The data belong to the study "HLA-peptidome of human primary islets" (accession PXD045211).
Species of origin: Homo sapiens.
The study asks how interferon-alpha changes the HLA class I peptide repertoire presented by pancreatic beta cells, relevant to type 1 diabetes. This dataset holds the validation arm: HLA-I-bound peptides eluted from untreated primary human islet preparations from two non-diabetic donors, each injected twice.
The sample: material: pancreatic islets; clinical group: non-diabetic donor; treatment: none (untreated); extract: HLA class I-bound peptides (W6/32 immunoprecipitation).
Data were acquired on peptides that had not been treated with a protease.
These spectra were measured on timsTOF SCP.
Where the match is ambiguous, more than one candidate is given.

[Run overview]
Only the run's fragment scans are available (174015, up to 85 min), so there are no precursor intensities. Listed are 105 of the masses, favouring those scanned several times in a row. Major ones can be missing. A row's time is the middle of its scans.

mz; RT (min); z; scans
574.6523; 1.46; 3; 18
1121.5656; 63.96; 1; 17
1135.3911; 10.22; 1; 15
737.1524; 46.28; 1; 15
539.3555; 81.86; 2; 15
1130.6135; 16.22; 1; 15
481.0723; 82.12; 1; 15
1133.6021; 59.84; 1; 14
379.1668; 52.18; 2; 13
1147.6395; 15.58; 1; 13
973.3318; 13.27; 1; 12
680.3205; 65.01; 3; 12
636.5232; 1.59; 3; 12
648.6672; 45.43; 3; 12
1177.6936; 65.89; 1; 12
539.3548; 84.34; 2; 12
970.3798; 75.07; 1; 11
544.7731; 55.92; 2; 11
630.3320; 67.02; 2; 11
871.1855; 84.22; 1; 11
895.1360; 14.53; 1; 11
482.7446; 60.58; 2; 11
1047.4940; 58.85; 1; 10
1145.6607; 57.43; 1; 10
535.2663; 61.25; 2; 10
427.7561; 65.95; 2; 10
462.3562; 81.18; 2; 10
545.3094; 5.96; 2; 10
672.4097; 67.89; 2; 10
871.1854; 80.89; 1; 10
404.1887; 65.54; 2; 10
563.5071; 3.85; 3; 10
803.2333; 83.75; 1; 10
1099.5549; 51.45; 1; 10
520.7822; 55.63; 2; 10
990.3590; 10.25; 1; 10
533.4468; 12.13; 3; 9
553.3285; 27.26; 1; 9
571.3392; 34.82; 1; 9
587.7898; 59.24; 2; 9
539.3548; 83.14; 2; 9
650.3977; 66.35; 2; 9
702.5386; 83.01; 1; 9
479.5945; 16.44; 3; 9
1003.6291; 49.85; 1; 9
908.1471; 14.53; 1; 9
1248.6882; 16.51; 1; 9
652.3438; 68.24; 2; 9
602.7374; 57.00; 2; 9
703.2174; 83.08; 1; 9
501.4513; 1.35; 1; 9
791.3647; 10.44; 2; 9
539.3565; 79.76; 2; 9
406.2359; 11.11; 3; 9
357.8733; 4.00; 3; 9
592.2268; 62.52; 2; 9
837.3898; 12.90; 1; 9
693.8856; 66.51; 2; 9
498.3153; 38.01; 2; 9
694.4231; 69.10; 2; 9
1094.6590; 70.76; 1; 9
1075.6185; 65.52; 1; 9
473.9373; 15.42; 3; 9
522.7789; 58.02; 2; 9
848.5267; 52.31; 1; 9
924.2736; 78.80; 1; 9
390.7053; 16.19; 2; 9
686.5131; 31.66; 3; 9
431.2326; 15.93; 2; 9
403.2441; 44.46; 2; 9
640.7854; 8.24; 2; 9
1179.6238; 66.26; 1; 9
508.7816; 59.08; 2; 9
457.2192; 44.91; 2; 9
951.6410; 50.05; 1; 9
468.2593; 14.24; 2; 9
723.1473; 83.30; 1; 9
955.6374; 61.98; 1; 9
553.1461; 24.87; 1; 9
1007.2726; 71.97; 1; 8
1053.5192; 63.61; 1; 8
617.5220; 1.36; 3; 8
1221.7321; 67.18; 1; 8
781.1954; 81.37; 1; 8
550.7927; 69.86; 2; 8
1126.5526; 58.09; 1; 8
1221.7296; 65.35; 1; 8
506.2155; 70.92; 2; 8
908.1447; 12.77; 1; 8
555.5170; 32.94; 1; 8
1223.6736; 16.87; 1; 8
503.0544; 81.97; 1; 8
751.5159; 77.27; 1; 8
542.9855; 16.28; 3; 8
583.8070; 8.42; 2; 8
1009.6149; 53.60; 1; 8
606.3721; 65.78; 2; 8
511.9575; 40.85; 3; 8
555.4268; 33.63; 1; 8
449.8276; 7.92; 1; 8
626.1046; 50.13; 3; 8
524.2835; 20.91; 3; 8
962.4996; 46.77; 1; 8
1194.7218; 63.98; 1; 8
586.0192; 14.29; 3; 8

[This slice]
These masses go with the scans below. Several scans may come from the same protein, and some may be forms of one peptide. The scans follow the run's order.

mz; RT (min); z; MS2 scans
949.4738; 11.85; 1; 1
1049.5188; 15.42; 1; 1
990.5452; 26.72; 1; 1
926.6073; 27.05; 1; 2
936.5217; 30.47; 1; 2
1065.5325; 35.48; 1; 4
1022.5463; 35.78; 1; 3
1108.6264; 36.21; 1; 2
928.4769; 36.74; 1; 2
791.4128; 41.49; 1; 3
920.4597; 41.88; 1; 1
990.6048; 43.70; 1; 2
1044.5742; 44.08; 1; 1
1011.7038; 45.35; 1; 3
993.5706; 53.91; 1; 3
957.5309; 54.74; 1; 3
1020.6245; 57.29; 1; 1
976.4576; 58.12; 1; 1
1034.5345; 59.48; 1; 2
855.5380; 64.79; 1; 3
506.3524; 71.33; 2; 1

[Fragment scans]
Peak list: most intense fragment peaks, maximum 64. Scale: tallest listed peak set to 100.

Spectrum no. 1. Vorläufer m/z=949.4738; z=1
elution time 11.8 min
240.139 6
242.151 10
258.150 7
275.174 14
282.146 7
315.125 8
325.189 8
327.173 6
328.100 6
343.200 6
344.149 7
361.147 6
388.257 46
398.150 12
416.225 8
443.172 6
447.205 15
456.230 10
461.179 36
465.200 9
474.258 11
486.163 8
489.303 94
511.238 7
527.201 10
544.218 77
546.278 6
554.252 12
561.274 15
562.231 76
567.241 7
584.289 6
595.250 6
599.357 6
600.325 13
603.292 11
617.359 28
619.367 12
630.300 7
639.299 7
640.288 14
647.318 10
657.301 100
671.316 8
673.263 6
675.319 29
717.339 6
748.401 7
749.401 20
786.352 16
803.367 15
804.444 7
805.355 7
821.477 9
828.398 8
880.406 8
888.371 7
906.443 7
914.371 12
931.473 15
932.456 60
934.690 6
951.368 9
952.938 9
Best candidate: NSMQTIQK (0.99)
Protein: Keratin, type I cytoskeletal 18 (KRT18, P05783) (or a close relative)
Ions assigned: 657.301 is b6-H2O; 489.303 is y4; 544.218 is b5-H2O; 562.231 is b5; 932.456 is prec-NH3; 388.257 is y3; 461.179 is b4; 675.319 is b6; 617.359 is y5; 786.352 is b7-NH3; 931.473 is prec-H2O; 803.367 is b7; 275.174 is y2; 600.325 is y5-NH3; 242.151 is int IQ; 647.318 is a6; 325.189 is int QTI-H2O; 748.401 is y6; 443.172 is b4-H2O; 343.200 is int QTI; 599.357 is y5-H2O

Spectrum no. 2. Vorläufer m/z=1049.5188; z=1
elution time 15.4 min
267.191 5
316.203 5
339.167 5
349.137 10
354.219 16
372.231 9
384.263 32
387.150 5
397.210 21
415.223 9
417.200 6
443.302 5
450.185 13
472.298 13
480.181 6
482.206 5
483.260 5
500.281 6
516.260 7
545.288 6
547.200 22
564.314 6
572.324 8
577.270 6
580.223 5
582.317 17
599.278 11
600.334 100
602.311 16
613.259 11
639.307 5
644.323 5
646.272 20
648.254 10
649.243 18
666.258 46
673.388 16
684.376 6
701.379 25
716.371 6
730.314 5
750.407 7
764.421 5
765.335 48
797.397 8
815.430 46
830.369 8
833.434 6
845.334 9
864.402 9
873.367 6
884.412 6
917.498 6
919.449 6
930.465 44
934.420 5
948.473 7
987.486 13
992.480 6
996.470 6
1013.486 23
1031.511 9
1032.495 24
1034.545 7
Best candidate: GKVVSETNDT (0.99)
Protein: Keratin, type I cytoskeletal 18 (KRT18, P05783) (or a close relative)
Ions assigned: 600.334 is b6; 765.335 is y7; 815.430 is b8; 666.258 is y6; 930.465 is b9; 384.263 is b4; 701.379 is b7; 1032.495 is prec-NH3; 649.243 is y6-NH3; 582.317 is b6-H2O; 673.388 is a7; 450.185 is y4; 648.254 is y6-H2O; 349.137 is y3; 864.402 is y8; 415.223 is int VVSE; 1031.511 is prec-H2O; 992.480 is y9; 684.376 is b7-NH3; 417.200 is int VSET

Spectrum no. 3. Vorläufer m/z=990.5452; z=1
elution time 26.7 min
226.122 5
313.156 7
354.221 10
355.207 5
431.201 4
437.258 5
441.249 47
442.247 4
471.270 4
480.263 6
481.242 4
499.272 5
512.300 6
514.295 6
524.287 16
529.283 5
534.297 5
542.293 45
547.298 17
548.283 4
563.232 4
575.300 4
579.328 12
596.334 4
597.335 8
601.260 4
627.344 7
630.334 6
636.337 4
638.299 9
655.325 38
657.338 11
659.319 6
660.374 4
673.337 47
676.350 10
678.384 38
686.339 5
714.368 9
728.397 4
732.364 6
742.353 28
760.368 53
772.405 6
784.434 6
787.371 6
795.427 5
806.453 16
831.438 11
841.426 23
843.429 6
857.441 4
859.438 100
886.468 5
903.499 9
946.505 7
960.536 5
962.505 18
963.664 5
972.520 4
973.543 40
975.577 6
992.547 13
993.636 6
Best candidate: SPQKTMSVL (0.99)
Protein: TP53-binding protein 1 (TP53BP1, Q12888)
Ions assigned: 859.438 is b8; 760.368 is b7; 441.249 is b4; 673.337 is b6; 542.293 is b5; 655.325 is b6-H2O; 678.384 is y6; 742.353 is b7-H2O; 841.426 is b8-H2O; 806.453 is y7; 524.287 is b5-H2O; 831.438 is a8; 354.221 is int PQK; 903.499 is y8; 313.156 is b3; 732.364 is a7; 514.295 is a5; 226.122 is int PQ; 886.468 is y8-NH3; 972.520 is prec-H2O; 660.374 is y6-H2O; 442.247 is b4 iso1

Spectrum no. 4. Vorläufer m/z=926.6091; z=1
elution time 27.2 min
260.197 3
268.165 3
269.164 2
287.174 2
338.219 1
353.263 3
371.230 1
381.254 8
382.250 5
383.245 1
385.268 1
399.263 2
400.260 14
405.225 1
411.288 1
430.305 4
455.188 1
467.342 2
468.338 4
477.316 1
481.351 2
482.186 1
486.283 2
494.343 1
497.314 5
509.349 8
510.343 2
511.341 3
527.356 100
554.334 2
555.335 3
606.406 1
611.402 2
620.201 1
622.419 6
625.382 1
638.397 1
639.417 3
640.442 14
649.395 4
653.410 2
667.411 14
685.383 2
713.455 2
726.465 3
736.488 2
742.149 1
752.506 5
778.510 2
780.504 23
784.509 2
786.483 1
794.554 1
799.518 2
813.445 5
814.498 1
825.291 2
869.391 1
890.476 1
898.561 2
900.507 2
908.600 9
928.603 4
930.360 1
Best candidate: GTKLPGLLK (0.99)
Protein: ATP-binding cassette sub-family F member 3 (ABCF3, Q9NUQ8)
Ions assigned: 527.356 is y5; 780.504 is b8; 667.411 is b7; 640.442 is y6; 400.260 is b4; 908.600 is prec-H2O; 381.254 is int LPGL; 752.506 is a8; 382.250 is b4-H2O; 497.314 is b5; 649.395 is b7-H2O; 430.305 is y4; 268.165 is int LPG; 260.197 is y2; 639.417 is a7; 287.174 is b3; 554.334 is b6; 510.343 is y5-NH3

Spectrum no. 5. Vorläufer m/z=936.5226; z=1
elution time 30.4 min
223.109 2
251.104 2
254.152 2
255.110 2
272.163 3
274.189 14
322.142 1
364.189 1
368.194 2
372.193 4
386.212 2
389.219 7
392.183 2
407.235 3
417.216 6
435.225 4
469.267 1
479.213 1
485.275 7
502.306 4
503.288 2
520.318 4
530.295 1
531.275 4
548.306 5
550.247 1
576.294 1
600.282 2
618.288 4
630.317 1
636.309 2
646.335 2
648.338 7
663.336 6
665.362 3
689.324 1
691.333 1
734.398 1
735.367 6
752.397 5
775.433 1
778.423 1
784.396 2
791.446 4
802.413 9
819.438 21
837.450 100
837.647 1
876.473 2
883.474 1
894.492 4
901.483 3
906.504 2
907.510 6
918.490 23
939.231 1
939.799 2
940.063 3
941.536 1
Best candidate: LASYLDRV (0.99)
Protein: Keratin, type I cytoskeletal 18 (KRT18, P05783) (or a close relative)
Ions assigned: 819.438 is b7; 274.189 is y2; 802.413 is b7-NH3; 485.275 is y4-NH3; 389.219 is y3; 648.338 is y5-NH3; 417.216 is b4-H2O; 663.336 is b6; 735.367 is y6-NH3; 548.306 is b5; 752.397 is y6; 520.318 is a5; 435.225 is b4; 791.446 is a7; 502.306 is y4; 272.163 is b3; 407.235 is a4; 665.362 is y5; 223.109 is int SY-CO; 251.104 is int SY; 392.183 is int YLD; 322.142 is int ASY; 364.189 is int SYL; 530.295 is b5-H2O; 734.398 is y6-H2O; 479.213 is int SYLD

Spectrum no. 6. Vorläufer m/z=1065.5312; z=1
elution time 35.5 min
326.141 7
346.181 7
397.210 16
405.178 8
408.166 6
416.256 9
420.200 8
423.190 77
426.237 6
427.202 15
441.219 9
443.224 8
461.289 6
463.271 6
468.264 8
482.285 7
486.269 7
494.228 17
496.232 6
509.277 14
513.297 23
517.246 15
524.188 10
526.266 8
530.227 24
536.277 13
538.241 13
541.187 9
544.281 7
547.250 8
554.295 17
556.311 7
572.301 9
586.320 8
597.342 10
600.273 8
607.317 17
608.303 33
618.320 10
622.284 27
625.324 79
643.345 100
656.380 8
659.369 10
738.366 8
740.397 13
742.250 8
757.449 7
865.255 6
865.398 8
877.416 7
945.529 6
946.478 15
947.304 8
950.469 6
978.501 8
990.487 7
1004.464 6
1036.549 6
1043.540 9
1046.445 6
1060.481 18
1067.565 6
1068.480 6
Best candidate: SLGSVQAPSYG (0.99)
Protein: Keratin, type I cytoskeletal 18 (KRT18, P05783) (or a close relative)
Ions assigned: 643.345 is b7; 625.324 is b7-H2O; 423.190 is y4; 622.284 is y6; 554.295 is b6-H2O; 494.228 is y5; 740.397 is b8; 572.301 is b6; 405.178 is y4-H2O; 978.501 is y10; 865.398 is y9; 326.141 is y3; 990.487 is b10; 426.237 is b5-H2O

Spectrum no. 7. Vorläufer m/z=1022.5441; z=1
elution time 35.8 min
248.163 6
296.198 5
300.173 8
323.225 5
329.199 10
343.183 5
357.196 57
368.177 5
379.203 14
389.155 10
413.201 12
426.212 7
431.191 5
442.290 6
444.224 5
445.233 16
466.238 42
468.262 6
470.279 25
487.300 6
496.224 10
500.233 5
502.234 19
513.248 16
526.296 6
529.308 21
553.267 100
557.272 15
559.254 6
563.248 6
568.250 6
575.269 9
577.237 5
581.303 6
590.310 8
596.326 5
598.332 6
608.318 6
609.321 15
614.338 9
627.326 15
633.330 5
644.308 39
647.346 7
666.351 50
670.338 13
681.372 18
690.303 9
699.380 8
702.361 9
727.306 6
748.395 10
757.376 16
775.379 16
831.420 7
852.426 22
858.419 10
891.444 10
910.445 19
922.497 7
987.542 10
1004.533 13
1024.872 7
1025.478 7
Best candidate: LGWLSSMTK (0.99)
Protein: Conserved oligomeric Golgi complex subunit 1 (COG1, Q8WTW3)
Ions assigned: 553.267 is y5; 357.196 is b3; 666.351 is y6; 466.238 is y4; 470.279 is b4; 852.426 is y7; 775.379 is b7; 757.376 is b7-H2O; 379.203 is y3; 1004.533 is prec-H2O; 329.199 is a3; 858.419 is b8-H2O; 891.444 is y8-H2O; 300.173 is int WL; 442.290 is a4; 248.163 is y2; 444.224 is int GWLS

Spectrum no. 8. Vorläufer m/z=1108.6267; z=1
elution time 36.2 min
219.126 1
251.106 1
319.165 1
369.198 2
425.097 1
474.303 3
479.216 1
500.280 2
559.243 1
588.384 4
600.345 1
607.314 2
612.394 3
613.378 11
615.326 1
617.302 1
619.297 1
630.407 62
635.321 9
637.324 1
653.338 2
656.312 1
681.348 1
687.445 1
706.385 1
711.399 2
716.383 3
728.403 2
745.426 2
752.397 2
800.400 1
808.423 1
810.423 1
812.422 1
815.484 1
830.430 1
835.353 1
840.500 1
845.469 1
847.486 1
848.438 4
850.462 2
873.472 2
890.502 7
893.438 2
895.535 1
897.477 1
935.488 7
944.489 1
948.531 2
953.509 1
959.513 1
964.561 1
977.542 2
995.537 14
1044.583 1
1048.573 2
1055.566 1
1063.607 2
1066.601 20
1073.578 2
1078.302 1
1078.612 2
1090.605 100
Best candidate: SYLDRVRSL (0.99)
Protein: Keratin, type I cytoskeletal 18 (KRT18, P05783) (or a close relative)
Ions assigned: 1090.605 is prec-H2O; 630.407 is y5; 613.378 is y5-NH3; 635.321 is b5; 890.502 is b7; 474.303 is y4; 612.394 is y5-H2O; 716.383 is b6-H2O; 728.403 is y6-NH3; 977.542 is b8; 745.426 is y6; 607.314 is a5; 873.472 is b7-NH3; 479.216 is b4; 959.513 is b8-H2O; 617.302 is b5-H2O; 840.500 is y7-H2O; 219.126 is y2; 251.106 is b2

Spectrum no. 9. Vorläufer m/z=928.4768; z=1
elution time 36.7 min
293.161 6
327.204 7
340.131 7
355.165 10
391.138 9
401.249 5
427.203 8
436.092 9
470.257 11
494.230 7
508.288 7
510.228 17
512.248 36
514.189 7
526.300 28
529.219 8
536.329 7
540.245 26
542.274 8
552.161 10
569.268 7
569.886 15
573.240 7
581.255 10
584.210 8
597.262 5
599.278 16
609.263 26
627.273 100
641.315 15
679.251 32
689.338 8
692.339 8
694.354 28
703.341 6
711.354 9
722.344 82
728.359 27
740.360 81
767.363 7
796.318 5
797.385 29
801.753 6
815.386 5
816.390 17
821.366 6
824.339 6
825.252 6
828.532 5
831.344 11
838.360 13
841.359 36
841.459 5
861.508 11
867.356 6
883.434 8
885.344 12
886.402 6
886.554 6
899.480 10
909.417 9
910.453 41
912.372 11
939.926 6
Best candidate: SLSDHSLGI (0.99)
Protein: DNA-binding protein inhibitor ID-2 (ID2, Q02363)
Ions assigned: 627.273 is b6; 722.344 is b7-H2O; 740.360 is b7; 910.453 is prec-H2O; 512.248 is a5; 797.385 is b8; 526.300 is y5; 728.359 is y7; 540.245 is b5; 609.263 is b6-H2O; 599.278 is a6; 641.315 is y6; 508.288 is y5-H2O; 340.131 is int SDH; 841.459 is y8

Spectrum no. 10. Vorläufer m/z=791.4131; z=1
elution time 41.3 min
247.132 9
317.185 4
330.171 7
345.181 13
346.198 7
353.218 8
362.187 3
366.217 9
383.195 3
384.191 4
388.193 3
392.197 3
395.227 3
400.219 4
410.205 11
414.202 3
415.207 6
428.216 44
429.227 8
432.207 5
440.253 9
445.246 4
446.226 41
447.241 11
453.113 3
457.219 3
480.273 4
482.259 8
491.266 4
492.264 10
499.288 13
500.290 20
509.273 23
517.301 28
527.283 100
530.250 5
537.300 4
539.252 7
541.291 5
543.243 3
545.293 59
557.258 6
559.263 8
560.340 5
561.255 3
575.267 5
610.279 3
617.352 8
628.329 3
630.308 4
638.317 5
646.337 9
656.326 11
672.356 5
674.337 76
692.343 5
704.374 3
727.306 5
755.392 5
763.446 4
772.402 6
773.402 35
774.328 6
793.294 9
Best candidate: SSGLTVEV (0.99)
Protein: Keratin, type I cytoskeletal 18 (KRT18, P05783) (or a close relative)
Ions assigned: 527.283 is b6-H2O; 674.337 is b7; 545.293 is b6; 428.216 is b5-H2O; 446.226 is b5; 773.402 is prec-H2O; 517.301 is a6; 345.181 is b4; 656.326 is b7-H2O; 447.241 is y4; 646.337 is a7; 247.132 is y2; 617.352 is y6; 429.227 is y4-H2O; 346.198 is y3; 330.171 is int TVE; 560.340 is y5; 317.185 is a4; 704.374 is y7

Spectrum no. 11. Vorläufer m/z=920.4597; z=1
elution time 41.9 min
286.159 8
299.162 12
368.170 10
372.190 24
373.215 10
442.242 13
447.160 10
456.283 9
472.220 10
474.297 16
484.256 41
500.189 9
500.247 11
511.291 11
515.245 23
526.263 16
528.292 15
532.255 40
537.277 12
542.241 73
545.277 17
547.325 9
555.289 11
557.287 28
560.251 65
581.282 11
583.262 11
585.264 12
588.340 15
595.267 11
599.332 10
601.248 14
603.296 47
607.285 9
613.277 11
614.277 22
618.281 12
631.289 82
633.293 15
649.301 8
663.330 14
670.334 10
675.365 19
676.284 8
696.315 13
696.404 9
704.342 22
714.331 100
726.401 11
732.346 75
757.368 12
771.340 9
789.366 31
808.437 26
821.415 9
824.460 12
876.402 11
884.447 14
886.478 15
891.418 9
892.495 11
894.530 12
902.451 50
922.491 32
Best candidate: GMGSGGLATGI (0.99)
Protein: Keratin, type I cytoskeletal 18 (KRT18, P05783) (or a close relative)
Ions assigned: 714.331 is b9-H2O; 631.289 is b8; 732.346 is b9; 542.241 is b7-H2O; 560.251 is b7; 902.451 is prec-H2O; 603.296 is a8; 532.255 is a7; 789.366 is b10; 704.342 is a9; 675.365 is y8; 474.297 is y5; 588.340 is y7; 613.277 is b8-H2O; 447.160 is b6; 771.340 is b10-H2O; 456.283 is y5-H2O

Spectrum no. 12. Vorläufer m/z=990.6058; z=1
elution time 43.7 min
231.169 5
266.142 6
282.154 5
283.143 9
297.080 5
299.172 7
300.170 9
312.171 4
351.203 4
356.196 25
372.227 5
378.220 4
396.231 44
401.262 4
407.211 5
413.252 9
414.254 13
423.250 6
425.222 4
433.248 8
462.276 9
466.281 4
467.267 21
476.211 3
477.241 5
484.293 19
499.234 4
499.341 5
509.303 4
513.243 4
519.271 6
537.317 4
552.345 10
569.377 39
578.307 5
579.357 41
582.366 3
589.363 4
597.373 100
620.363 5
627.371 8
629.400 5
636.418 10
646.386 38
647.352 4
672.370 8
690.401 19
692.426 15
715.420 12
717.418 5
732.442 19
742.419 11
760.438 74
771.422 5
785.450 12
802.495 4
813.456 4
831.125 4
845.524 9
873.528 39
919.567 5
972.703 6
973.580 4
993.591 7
Best candidate: ALNGKLYIV (0.99)
Protein: Influenza virus NS1A-binding protein (IVNS1ABP, Q9Y6Y0)
Ions assigned: 597.373 is b6; 760.438 is b7; 579.357 is b6-H2O; 569.377 is a6; 873.528 is b8; 356.196 is b4; 467.267 is b5-NH3; 732.442 is a7; 484.293 is b5; 692.426 is y6; 742.419 is b7-H2O; 413.252 is int LNGK; 300.170 is int NGK; 462.276 is int GKLY; 845.524 is a8; 299.172 is b3; 919.567 is y8; 231.169 is y2; 466.281 is b5-H2O; 973.580 is prec-NH3

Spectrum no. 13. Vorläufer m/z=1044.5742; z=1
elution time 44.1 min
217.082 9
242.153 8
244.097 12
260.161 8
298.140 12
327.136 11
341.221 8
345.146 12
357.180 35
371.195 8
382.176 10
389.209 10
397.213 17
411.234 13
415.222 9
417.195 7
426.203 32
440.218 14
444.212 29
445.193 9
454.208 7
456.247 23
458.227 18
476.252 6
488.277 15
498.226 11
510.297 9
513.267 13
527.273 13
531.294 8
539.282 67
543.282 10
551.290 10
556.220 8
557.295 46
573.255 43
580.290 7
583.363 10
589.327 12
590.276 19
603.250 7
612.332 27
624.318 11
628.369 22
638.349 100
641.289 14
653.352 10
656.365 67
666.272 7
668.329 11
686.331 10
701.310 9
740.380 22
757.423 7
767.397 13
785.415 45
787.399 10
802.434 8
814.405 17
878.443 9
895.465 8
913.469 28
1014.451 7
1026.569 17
Best candidate: VLQDTVEQL (0.99)
Protein: Methionine--tRNA ligase, cytoplasmic (MARS1, P56192)
Ions assigned: 638.349 is b6-H2O; 539.282 is b5-H2O; 656.365 is b6; 557.295 is b5; 785.415 is b7; 357.180 is int LQD; 444.212 is int QDTV; 913.469 is b8; 456.247 is b4; 628.369 is a6; 458.227 is int LQDT; 1026.569 is prec-H2O; 814.405 is y7-H2O; 488.277 is y4; 767.397 is b7-H2O; 345.146 is int QDT; 589.327 is y5; 244.097 is int QD; 327.136 is int QDT-H2O; 686.331 is y6-H2O; 389.209 is y3; 217.082 is int DT; 445.193 is int DTVE; 242.153 is y2-H2O; 260.161 is y2; 371.195 is y3-H2O; 341.221 is b3; 895.465 is b8-H2O; 757.423 is a7

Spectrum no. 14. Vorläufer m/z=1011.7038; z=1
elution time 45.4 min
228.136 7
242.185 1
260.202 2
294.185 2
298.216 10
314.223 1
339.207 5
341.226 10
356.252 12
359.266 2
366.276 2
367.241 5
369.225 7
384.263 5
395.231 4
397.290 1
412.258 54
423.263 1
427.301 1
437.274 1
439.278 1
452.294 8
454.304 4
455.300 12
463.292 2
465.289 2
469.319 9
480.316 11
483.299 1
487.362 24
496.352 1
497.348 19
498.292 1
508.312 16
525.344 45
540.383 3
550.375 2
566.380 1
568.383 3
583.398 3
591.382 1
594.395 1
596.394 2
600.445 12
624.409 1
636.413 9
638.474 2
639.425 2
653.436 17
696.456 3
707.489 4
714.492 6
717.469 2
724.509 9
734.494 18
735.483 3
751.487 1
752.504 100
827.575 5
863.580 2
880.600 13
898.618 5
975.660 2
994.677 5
Best candidate: ALLNIKVKL (0.99)
Protein: Keratin, type I cytoskeletal 18 (KRT18, P05783) (or a close relative)
Ions assigned: 752.504 is b7; 412.258 is b4; 525.344 is b5; 487.362 is y4; 497.348 is a5; 734.494 is b7-H2O; 653.436 is b6; 508.312 is b5-NH3; 880.600 is b8; 455.300 is int NIKV; 600.445 is y5; 298.216 is b3; 724.509 is a7; 469.319 is int LNIK; 636.413 is b6-NH3; 228.136 is int LN; 714.492 is y6; 827.575 is y7; 994.677 is prec-NH3; 384.263 is a4; 395.231 is b4-NH3; 454.304 is int LLNI; 735.483 is b7-NH3; 359.266 is y3; 863.580 is b8-NH3; 260.202 is y2; 242.185 is y2-H2O

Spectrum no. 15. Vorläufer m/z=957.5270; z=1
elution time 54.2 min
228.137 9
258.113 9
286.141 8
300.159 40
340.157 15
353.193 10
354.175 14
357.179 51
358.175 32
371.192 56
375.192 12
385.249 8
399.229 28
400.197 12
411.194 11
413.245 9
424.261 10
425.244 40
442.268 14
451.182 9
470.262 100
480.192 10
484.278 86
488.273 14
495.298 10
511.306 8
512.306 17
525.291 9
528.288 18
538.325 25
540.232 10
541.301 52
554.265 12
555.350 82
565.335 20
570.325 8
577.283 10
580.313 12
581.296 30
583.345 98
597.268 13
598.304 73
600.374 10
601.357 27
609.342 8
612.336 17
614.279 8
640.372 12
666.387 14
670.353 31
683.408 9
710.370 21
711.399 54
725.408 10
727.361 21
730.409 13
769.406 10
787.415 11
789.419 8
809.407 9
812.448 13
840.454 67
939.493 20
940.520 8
Best candidate: AVGELLQEV (0.99)
Protein: ATP-binding cassette sub-family F member 3 (ABCF3, Q9NUQ8)
Ions assigned: 470.262 is b5; 583.345 is b6; 484.278 is int ELLQ; 555.350 is a6; 840.454 is b8; 371.192 is int LQE; 711.399 is b7; 357.179 is b4; 300.159 is int GEL; 399.229 is int VGEL; 601.357 is y5; 565.335 is b6-H2O; 939.493 is prec-H2O; 488.273 is y4; 442.268 is a5; 812.448 is a8; 730.409 is y6; 375.192 is y3; 787.415 is y7; 769.406 is y7-H2O; 683.408 is a7; 413.245 is int GELL; 228.137 is b3; 940.520 is prec-NH3; 286.141 is int VGE

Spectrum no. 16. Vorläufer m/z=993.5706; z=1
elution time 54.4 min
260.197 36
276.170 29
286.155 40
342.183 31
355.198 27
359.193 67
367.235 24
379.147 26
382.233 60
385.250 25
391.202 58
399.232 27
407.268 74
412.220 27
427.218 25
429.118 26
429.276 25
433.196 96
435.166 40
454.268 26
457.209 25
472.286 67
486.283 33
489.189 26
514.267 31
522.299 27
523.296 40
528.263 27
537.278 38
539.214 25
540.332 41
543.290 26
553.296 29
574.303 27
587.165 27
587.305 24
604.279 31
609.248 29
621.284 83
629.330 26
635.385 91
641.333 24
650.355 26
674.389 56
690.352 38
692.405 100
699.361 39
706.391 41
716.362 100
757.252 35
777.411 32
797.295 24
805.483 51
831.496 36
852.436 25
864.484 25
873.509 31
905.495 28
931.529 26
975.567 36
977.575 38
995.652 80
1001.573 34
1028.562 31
Best candidate: STIGIDFKI (0.99)
Protein: Ras-related protein Rab-8A (RAB8A, P61006) (or a close relative)
Ions assigned: 716.362 is b7-H2O; 692.405 is y6; 635.385 is y5; 407.268 is y3; 359.193 is b4; 472.286 is b5; 391.202 is int DFK; 674.389 is y6-H2O; 805.483 is y7; 975.567 is prec-H2O; 260.197 is y2; 522.299 is y4; 399.232 is int IGID; 454.268 is b5-H2O; 385.250 is int TIGI; 587.305 is b6

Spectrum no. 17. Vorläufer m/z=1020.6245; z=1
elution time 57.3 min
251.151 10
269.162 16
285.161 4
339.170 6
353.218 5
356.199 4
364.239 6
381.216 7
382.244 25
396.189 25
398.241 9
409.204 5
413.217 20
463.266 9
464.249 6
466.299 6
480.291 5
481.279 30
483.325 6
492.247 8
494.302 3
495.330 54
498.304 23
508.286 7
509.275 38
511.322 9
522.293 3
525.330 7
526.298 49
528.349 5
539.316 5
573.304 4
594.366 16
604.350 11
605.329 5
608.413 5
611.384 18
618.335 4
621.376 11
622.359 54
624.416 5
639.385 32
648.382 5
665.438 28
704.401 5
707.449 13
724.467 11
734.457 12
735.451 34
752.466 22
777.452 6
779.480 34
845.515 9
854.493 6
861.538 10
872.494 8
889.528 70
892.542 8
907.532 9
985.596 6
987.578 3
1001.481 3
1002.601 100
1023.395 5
Best candidate: QLNGILLHL (0.99)
Protein: Keratin, type I cytoskeletal 18 (KRT18, P05783) (or a close relative)
Ions assigned: 1002.601 is prec-H2O; 889.528 is b8; 622.359 is b6-NH3; 495.330 is y4; 526.298 is b5; 509.275 is b5-NH3; 735.451 is b7-NH3; 779.480 is y7; 639.385 is b6; 665.438 is y6; 396.189 is b4-NH3; 382.244 is y3; 498.304 is a5; 752.466 is b7; 413.217 is b4; 611.384 is a6; 269.162 is y2; 734.457 is b7-H2O; 724.467 is a7; 621.376 is b6-H2O; 861.538 is a8; 251.151 is y2-H2O; 398.241 is int LNGI; 872.494 is b8-NH3; 508.286 is b5-H2O; 364.239 is y3-H2O; 608.413 is y5; 285.161 is int LNG; 356.199 is b3

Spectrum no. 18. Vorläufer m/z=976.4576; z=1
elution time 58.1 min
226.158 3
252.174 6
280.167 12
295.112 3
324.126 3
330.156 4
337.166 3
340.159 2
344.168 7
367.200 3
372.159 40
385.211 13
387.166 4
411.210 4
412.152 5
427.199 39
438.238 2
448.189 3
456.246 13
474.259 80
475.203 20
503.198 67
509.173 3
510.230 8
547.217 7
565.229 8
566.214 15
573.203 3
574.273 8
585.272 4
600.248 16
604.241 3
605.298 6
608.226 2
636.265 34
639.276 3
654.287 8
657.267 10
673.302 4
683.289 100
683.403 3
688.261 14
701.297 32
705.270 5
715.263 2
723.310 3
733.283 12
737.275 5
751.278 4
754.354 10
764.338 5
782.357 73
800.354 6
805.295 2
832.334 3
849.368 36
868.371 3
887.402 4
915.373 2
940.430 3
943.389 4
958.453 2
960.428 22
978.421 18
Best candidate: (pyro)-QPYMPTVSA (0.99)
Protein: Methionine--tRNA ligase, cytoplasmic (MARS1, P56192)
Ions assigned: 683.289 is b6-H2O; 474.259 is y5; 782.357 is b7-H2O; 503.198 is b4; 372.159 is b3; 701.297 is b6; 475.203 is a4; 600.248 is b5; 385.211 is int PTVS; 456.246 is y5-H2O; 344.168 is a3; 800.354 is b7; 605.298 is y6; 673.302 is a6; 887.402 is b8; 295.112 is int YM; 958.453 is prec-H2O

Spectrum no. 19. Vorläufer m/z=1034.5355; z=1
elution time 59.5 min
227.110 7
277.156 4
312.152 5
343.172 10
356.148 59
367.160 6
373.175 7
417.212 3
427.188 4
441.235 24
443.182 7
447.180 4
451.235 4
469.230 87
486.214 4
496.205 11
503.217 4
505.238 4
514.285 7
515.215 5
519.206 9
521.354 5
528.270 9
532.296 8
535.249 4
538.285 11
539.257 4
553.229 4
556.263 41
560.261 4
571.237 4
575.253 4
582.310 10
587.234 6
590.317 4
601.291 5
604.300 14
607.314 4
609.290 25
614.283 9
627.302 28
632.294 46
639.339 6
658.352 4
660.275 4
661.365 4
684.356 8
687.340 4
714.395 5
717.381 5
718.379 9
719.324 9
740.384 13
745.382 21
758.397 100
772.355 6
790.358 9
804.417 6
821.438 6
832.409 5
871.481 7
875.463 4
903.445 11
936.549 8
Best candidate: YLPEELSAL (0.99)
Protein: Methionine--tRNA ligase, cytoplasmic (MARS1, P56192)
Ions assigned: 758.397 is y7; 469.230 is int LPEE; 356.148 is int PEE; 632.294 is b5; 556.263 is int PEELS; 627.302 is int PEELSA; 745.382 is b6; 604.300 is a5; 740.384 is y7-H2O; 903.445 is b8; 614.283 is b5-H2O; 532.296 is y5; 871.481 is y8; 514.285 is y5-H2O; 804.417 is a7; 717.381 is a6; 832.409 is b7; 277.156 is b2; 875.463 is a8

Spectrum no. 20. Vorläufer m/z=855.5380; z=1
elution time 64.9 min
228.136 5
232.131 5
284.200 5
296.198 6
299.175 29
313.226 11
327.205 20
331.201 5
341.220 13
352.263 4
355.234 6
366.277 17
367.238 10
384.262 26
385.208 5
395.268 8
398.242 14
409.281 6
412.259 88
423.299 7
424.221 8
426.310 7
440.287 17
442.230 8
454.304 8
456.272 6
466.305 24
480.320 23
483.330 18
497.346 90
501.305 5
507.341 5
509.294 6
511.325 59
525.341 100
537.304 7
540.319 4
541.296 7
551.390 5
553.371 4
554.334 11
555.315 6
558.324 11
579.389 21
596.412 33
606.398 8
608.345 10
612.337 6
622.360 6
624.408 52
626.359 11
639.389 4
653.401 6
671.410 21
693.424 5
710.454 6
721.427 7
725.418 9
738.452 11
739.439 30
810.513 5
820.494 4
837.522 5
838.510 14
Best candidate: ALLGGLVNV (0.98)
Protein: Progestin and adipoQ receptor family member 4 (PAQR4, Q8N4S7)
Ions assigned: 525.341 is b6; 497.346 is a6; 412.259 is b5; 624.408 is b7; 596.412 is a7; 384.262 is a5; 671.410 is y7; 327.205 is int LVN; 838.510 is prec-NH3; 341.220 is int LLGG; 558.324 is y6; 738.452 is b8; 606.398 is b7-H2O; 541.296 is y6-NH3; 721.427 is b8-NH3; 355.234 is b4; 710.454 is a8; 837.522 is prec-H2O; 501.305 is y5; 331.201 is y3; 284.200 is int LLG; 228.136 is int LGG; 232.131 is y2

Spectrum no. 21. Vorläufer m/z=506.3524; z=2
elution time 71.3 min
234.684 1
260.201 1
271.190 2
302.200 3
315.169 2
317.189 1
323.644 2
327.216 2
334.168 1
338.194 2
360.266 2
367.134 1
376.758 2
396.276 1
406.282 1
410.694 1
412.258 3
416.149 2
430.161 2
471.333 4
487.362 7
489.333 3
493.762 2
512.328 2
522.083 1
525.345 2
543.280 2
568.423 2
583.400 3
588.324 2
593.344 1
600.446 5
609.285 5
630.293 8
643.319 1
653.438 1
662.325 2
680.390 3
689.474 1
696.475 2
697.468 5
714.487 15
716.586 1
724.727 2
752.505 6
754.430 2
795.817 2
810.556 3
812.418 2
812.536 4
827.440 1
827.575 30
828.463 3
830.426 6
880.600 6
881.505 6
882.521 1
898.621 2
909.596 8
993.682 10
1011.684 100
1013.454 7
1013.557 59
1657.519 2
Same neutral mass as scan 14, at another charge, but 26 min later. The peaks in common include that scan's b6, b7, b8, y2, y4, y5, y6 and y7.
Best candidate: ALLNIKVKL (0.99)
Protein: Keratin, type I cytoskeletal 18 (KRT18, P05783) (or a close relative)
Ions assigned: 1011.684 is prec; 827.575 is y7; 714.487 is y6; 487.362 is y4; 752.505 is b7; 880.600 is b8; 697.468 is y6-NH3; 600.446 is y5; 810.556 is y7-NH3; 412.258 is b4; 525.345 is b5; 376.758 is b7++; 653.438 is b6; 260.201 is y2

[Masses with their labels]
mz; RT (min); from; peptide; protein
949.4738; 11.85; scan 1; NSMQTIQK; KRT18 (or a close relative)
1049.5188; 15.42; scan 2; GKVVSETNDT; KRT18 (or a close relative)
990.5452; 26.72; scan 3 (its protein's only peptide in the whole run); SPQKTMSVL; TP53BP1 (rests on one peptide)
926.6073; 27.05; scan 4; GTKLPGLLK; ABCF3
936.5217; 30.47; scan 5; LASYLDRV; KRT18 (or a close relative)
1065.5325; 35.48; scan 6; SLGSVQAPSYG; KRT18 (or a close relative)
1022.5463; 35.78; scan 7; LGWLSSMTK; COG1
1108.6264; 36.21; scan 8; SYLDRVRSL; KRT18 (or a close relative)
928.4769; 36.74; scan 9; SLSDHSLGI; ID2
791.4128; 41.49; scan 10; SSGLTVEV; KRT18 (or a close relative)
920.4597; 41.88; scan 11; GMGSGGLATGI; KRT18 (or a close relative)
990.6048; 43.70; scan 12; ALNGKLYIV; IVNS1ABP
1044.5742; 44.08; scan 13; VLQDTVEQL; MARS1
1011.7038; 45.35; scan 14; ALLNIKVKL; KRT18 (or a close relative)
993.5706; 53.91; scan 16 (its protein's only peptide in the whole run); STIGIDFKI; RAB8A (or a close relative) (rests on one peptide)
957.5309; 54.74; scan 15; AVGELLQEV; ABCF3
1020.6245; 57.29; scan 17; QLNGILLHL; KRT18 (or a close relative)
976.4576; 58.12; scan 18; (pyro)-QPYMPTVSA; MARS1
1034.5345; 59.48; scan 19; YLPEELSAL; MARS1
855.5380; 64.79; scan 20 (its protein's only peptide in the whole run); ALLGGLVNV; PAQR4 (rests on one peptide)
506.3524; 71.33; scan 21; ALLNIKVKL; KRT18 (or a close relative)

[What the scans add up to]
- Scans 1, 2, 5, 6, 8, 10, 11, 14, 17 and 21: 9 peptides of Keratin, type I cytoskeletal 18 (KRT18, P05783). These scans cover residues 15-25, 57-67, 91-101, 230-237, 337-345, 365-373, 400-407 and 416-425 of its 430 residues.
- Scans 4 and 15: 2 peptides of ATP-binding cassette sub-family F member 3 (ABCF3, Q9NUQ8). These scans cover residues 43-51 and 103-111 of its 709 residues.
- Scans 13, 18 and 19: 3 peptides of Methionine--tRNA ligase, cytoplasmic (MARS1, P56192). These scans cover residues 161-169, 379-387 and 757-765 of its 900 residues.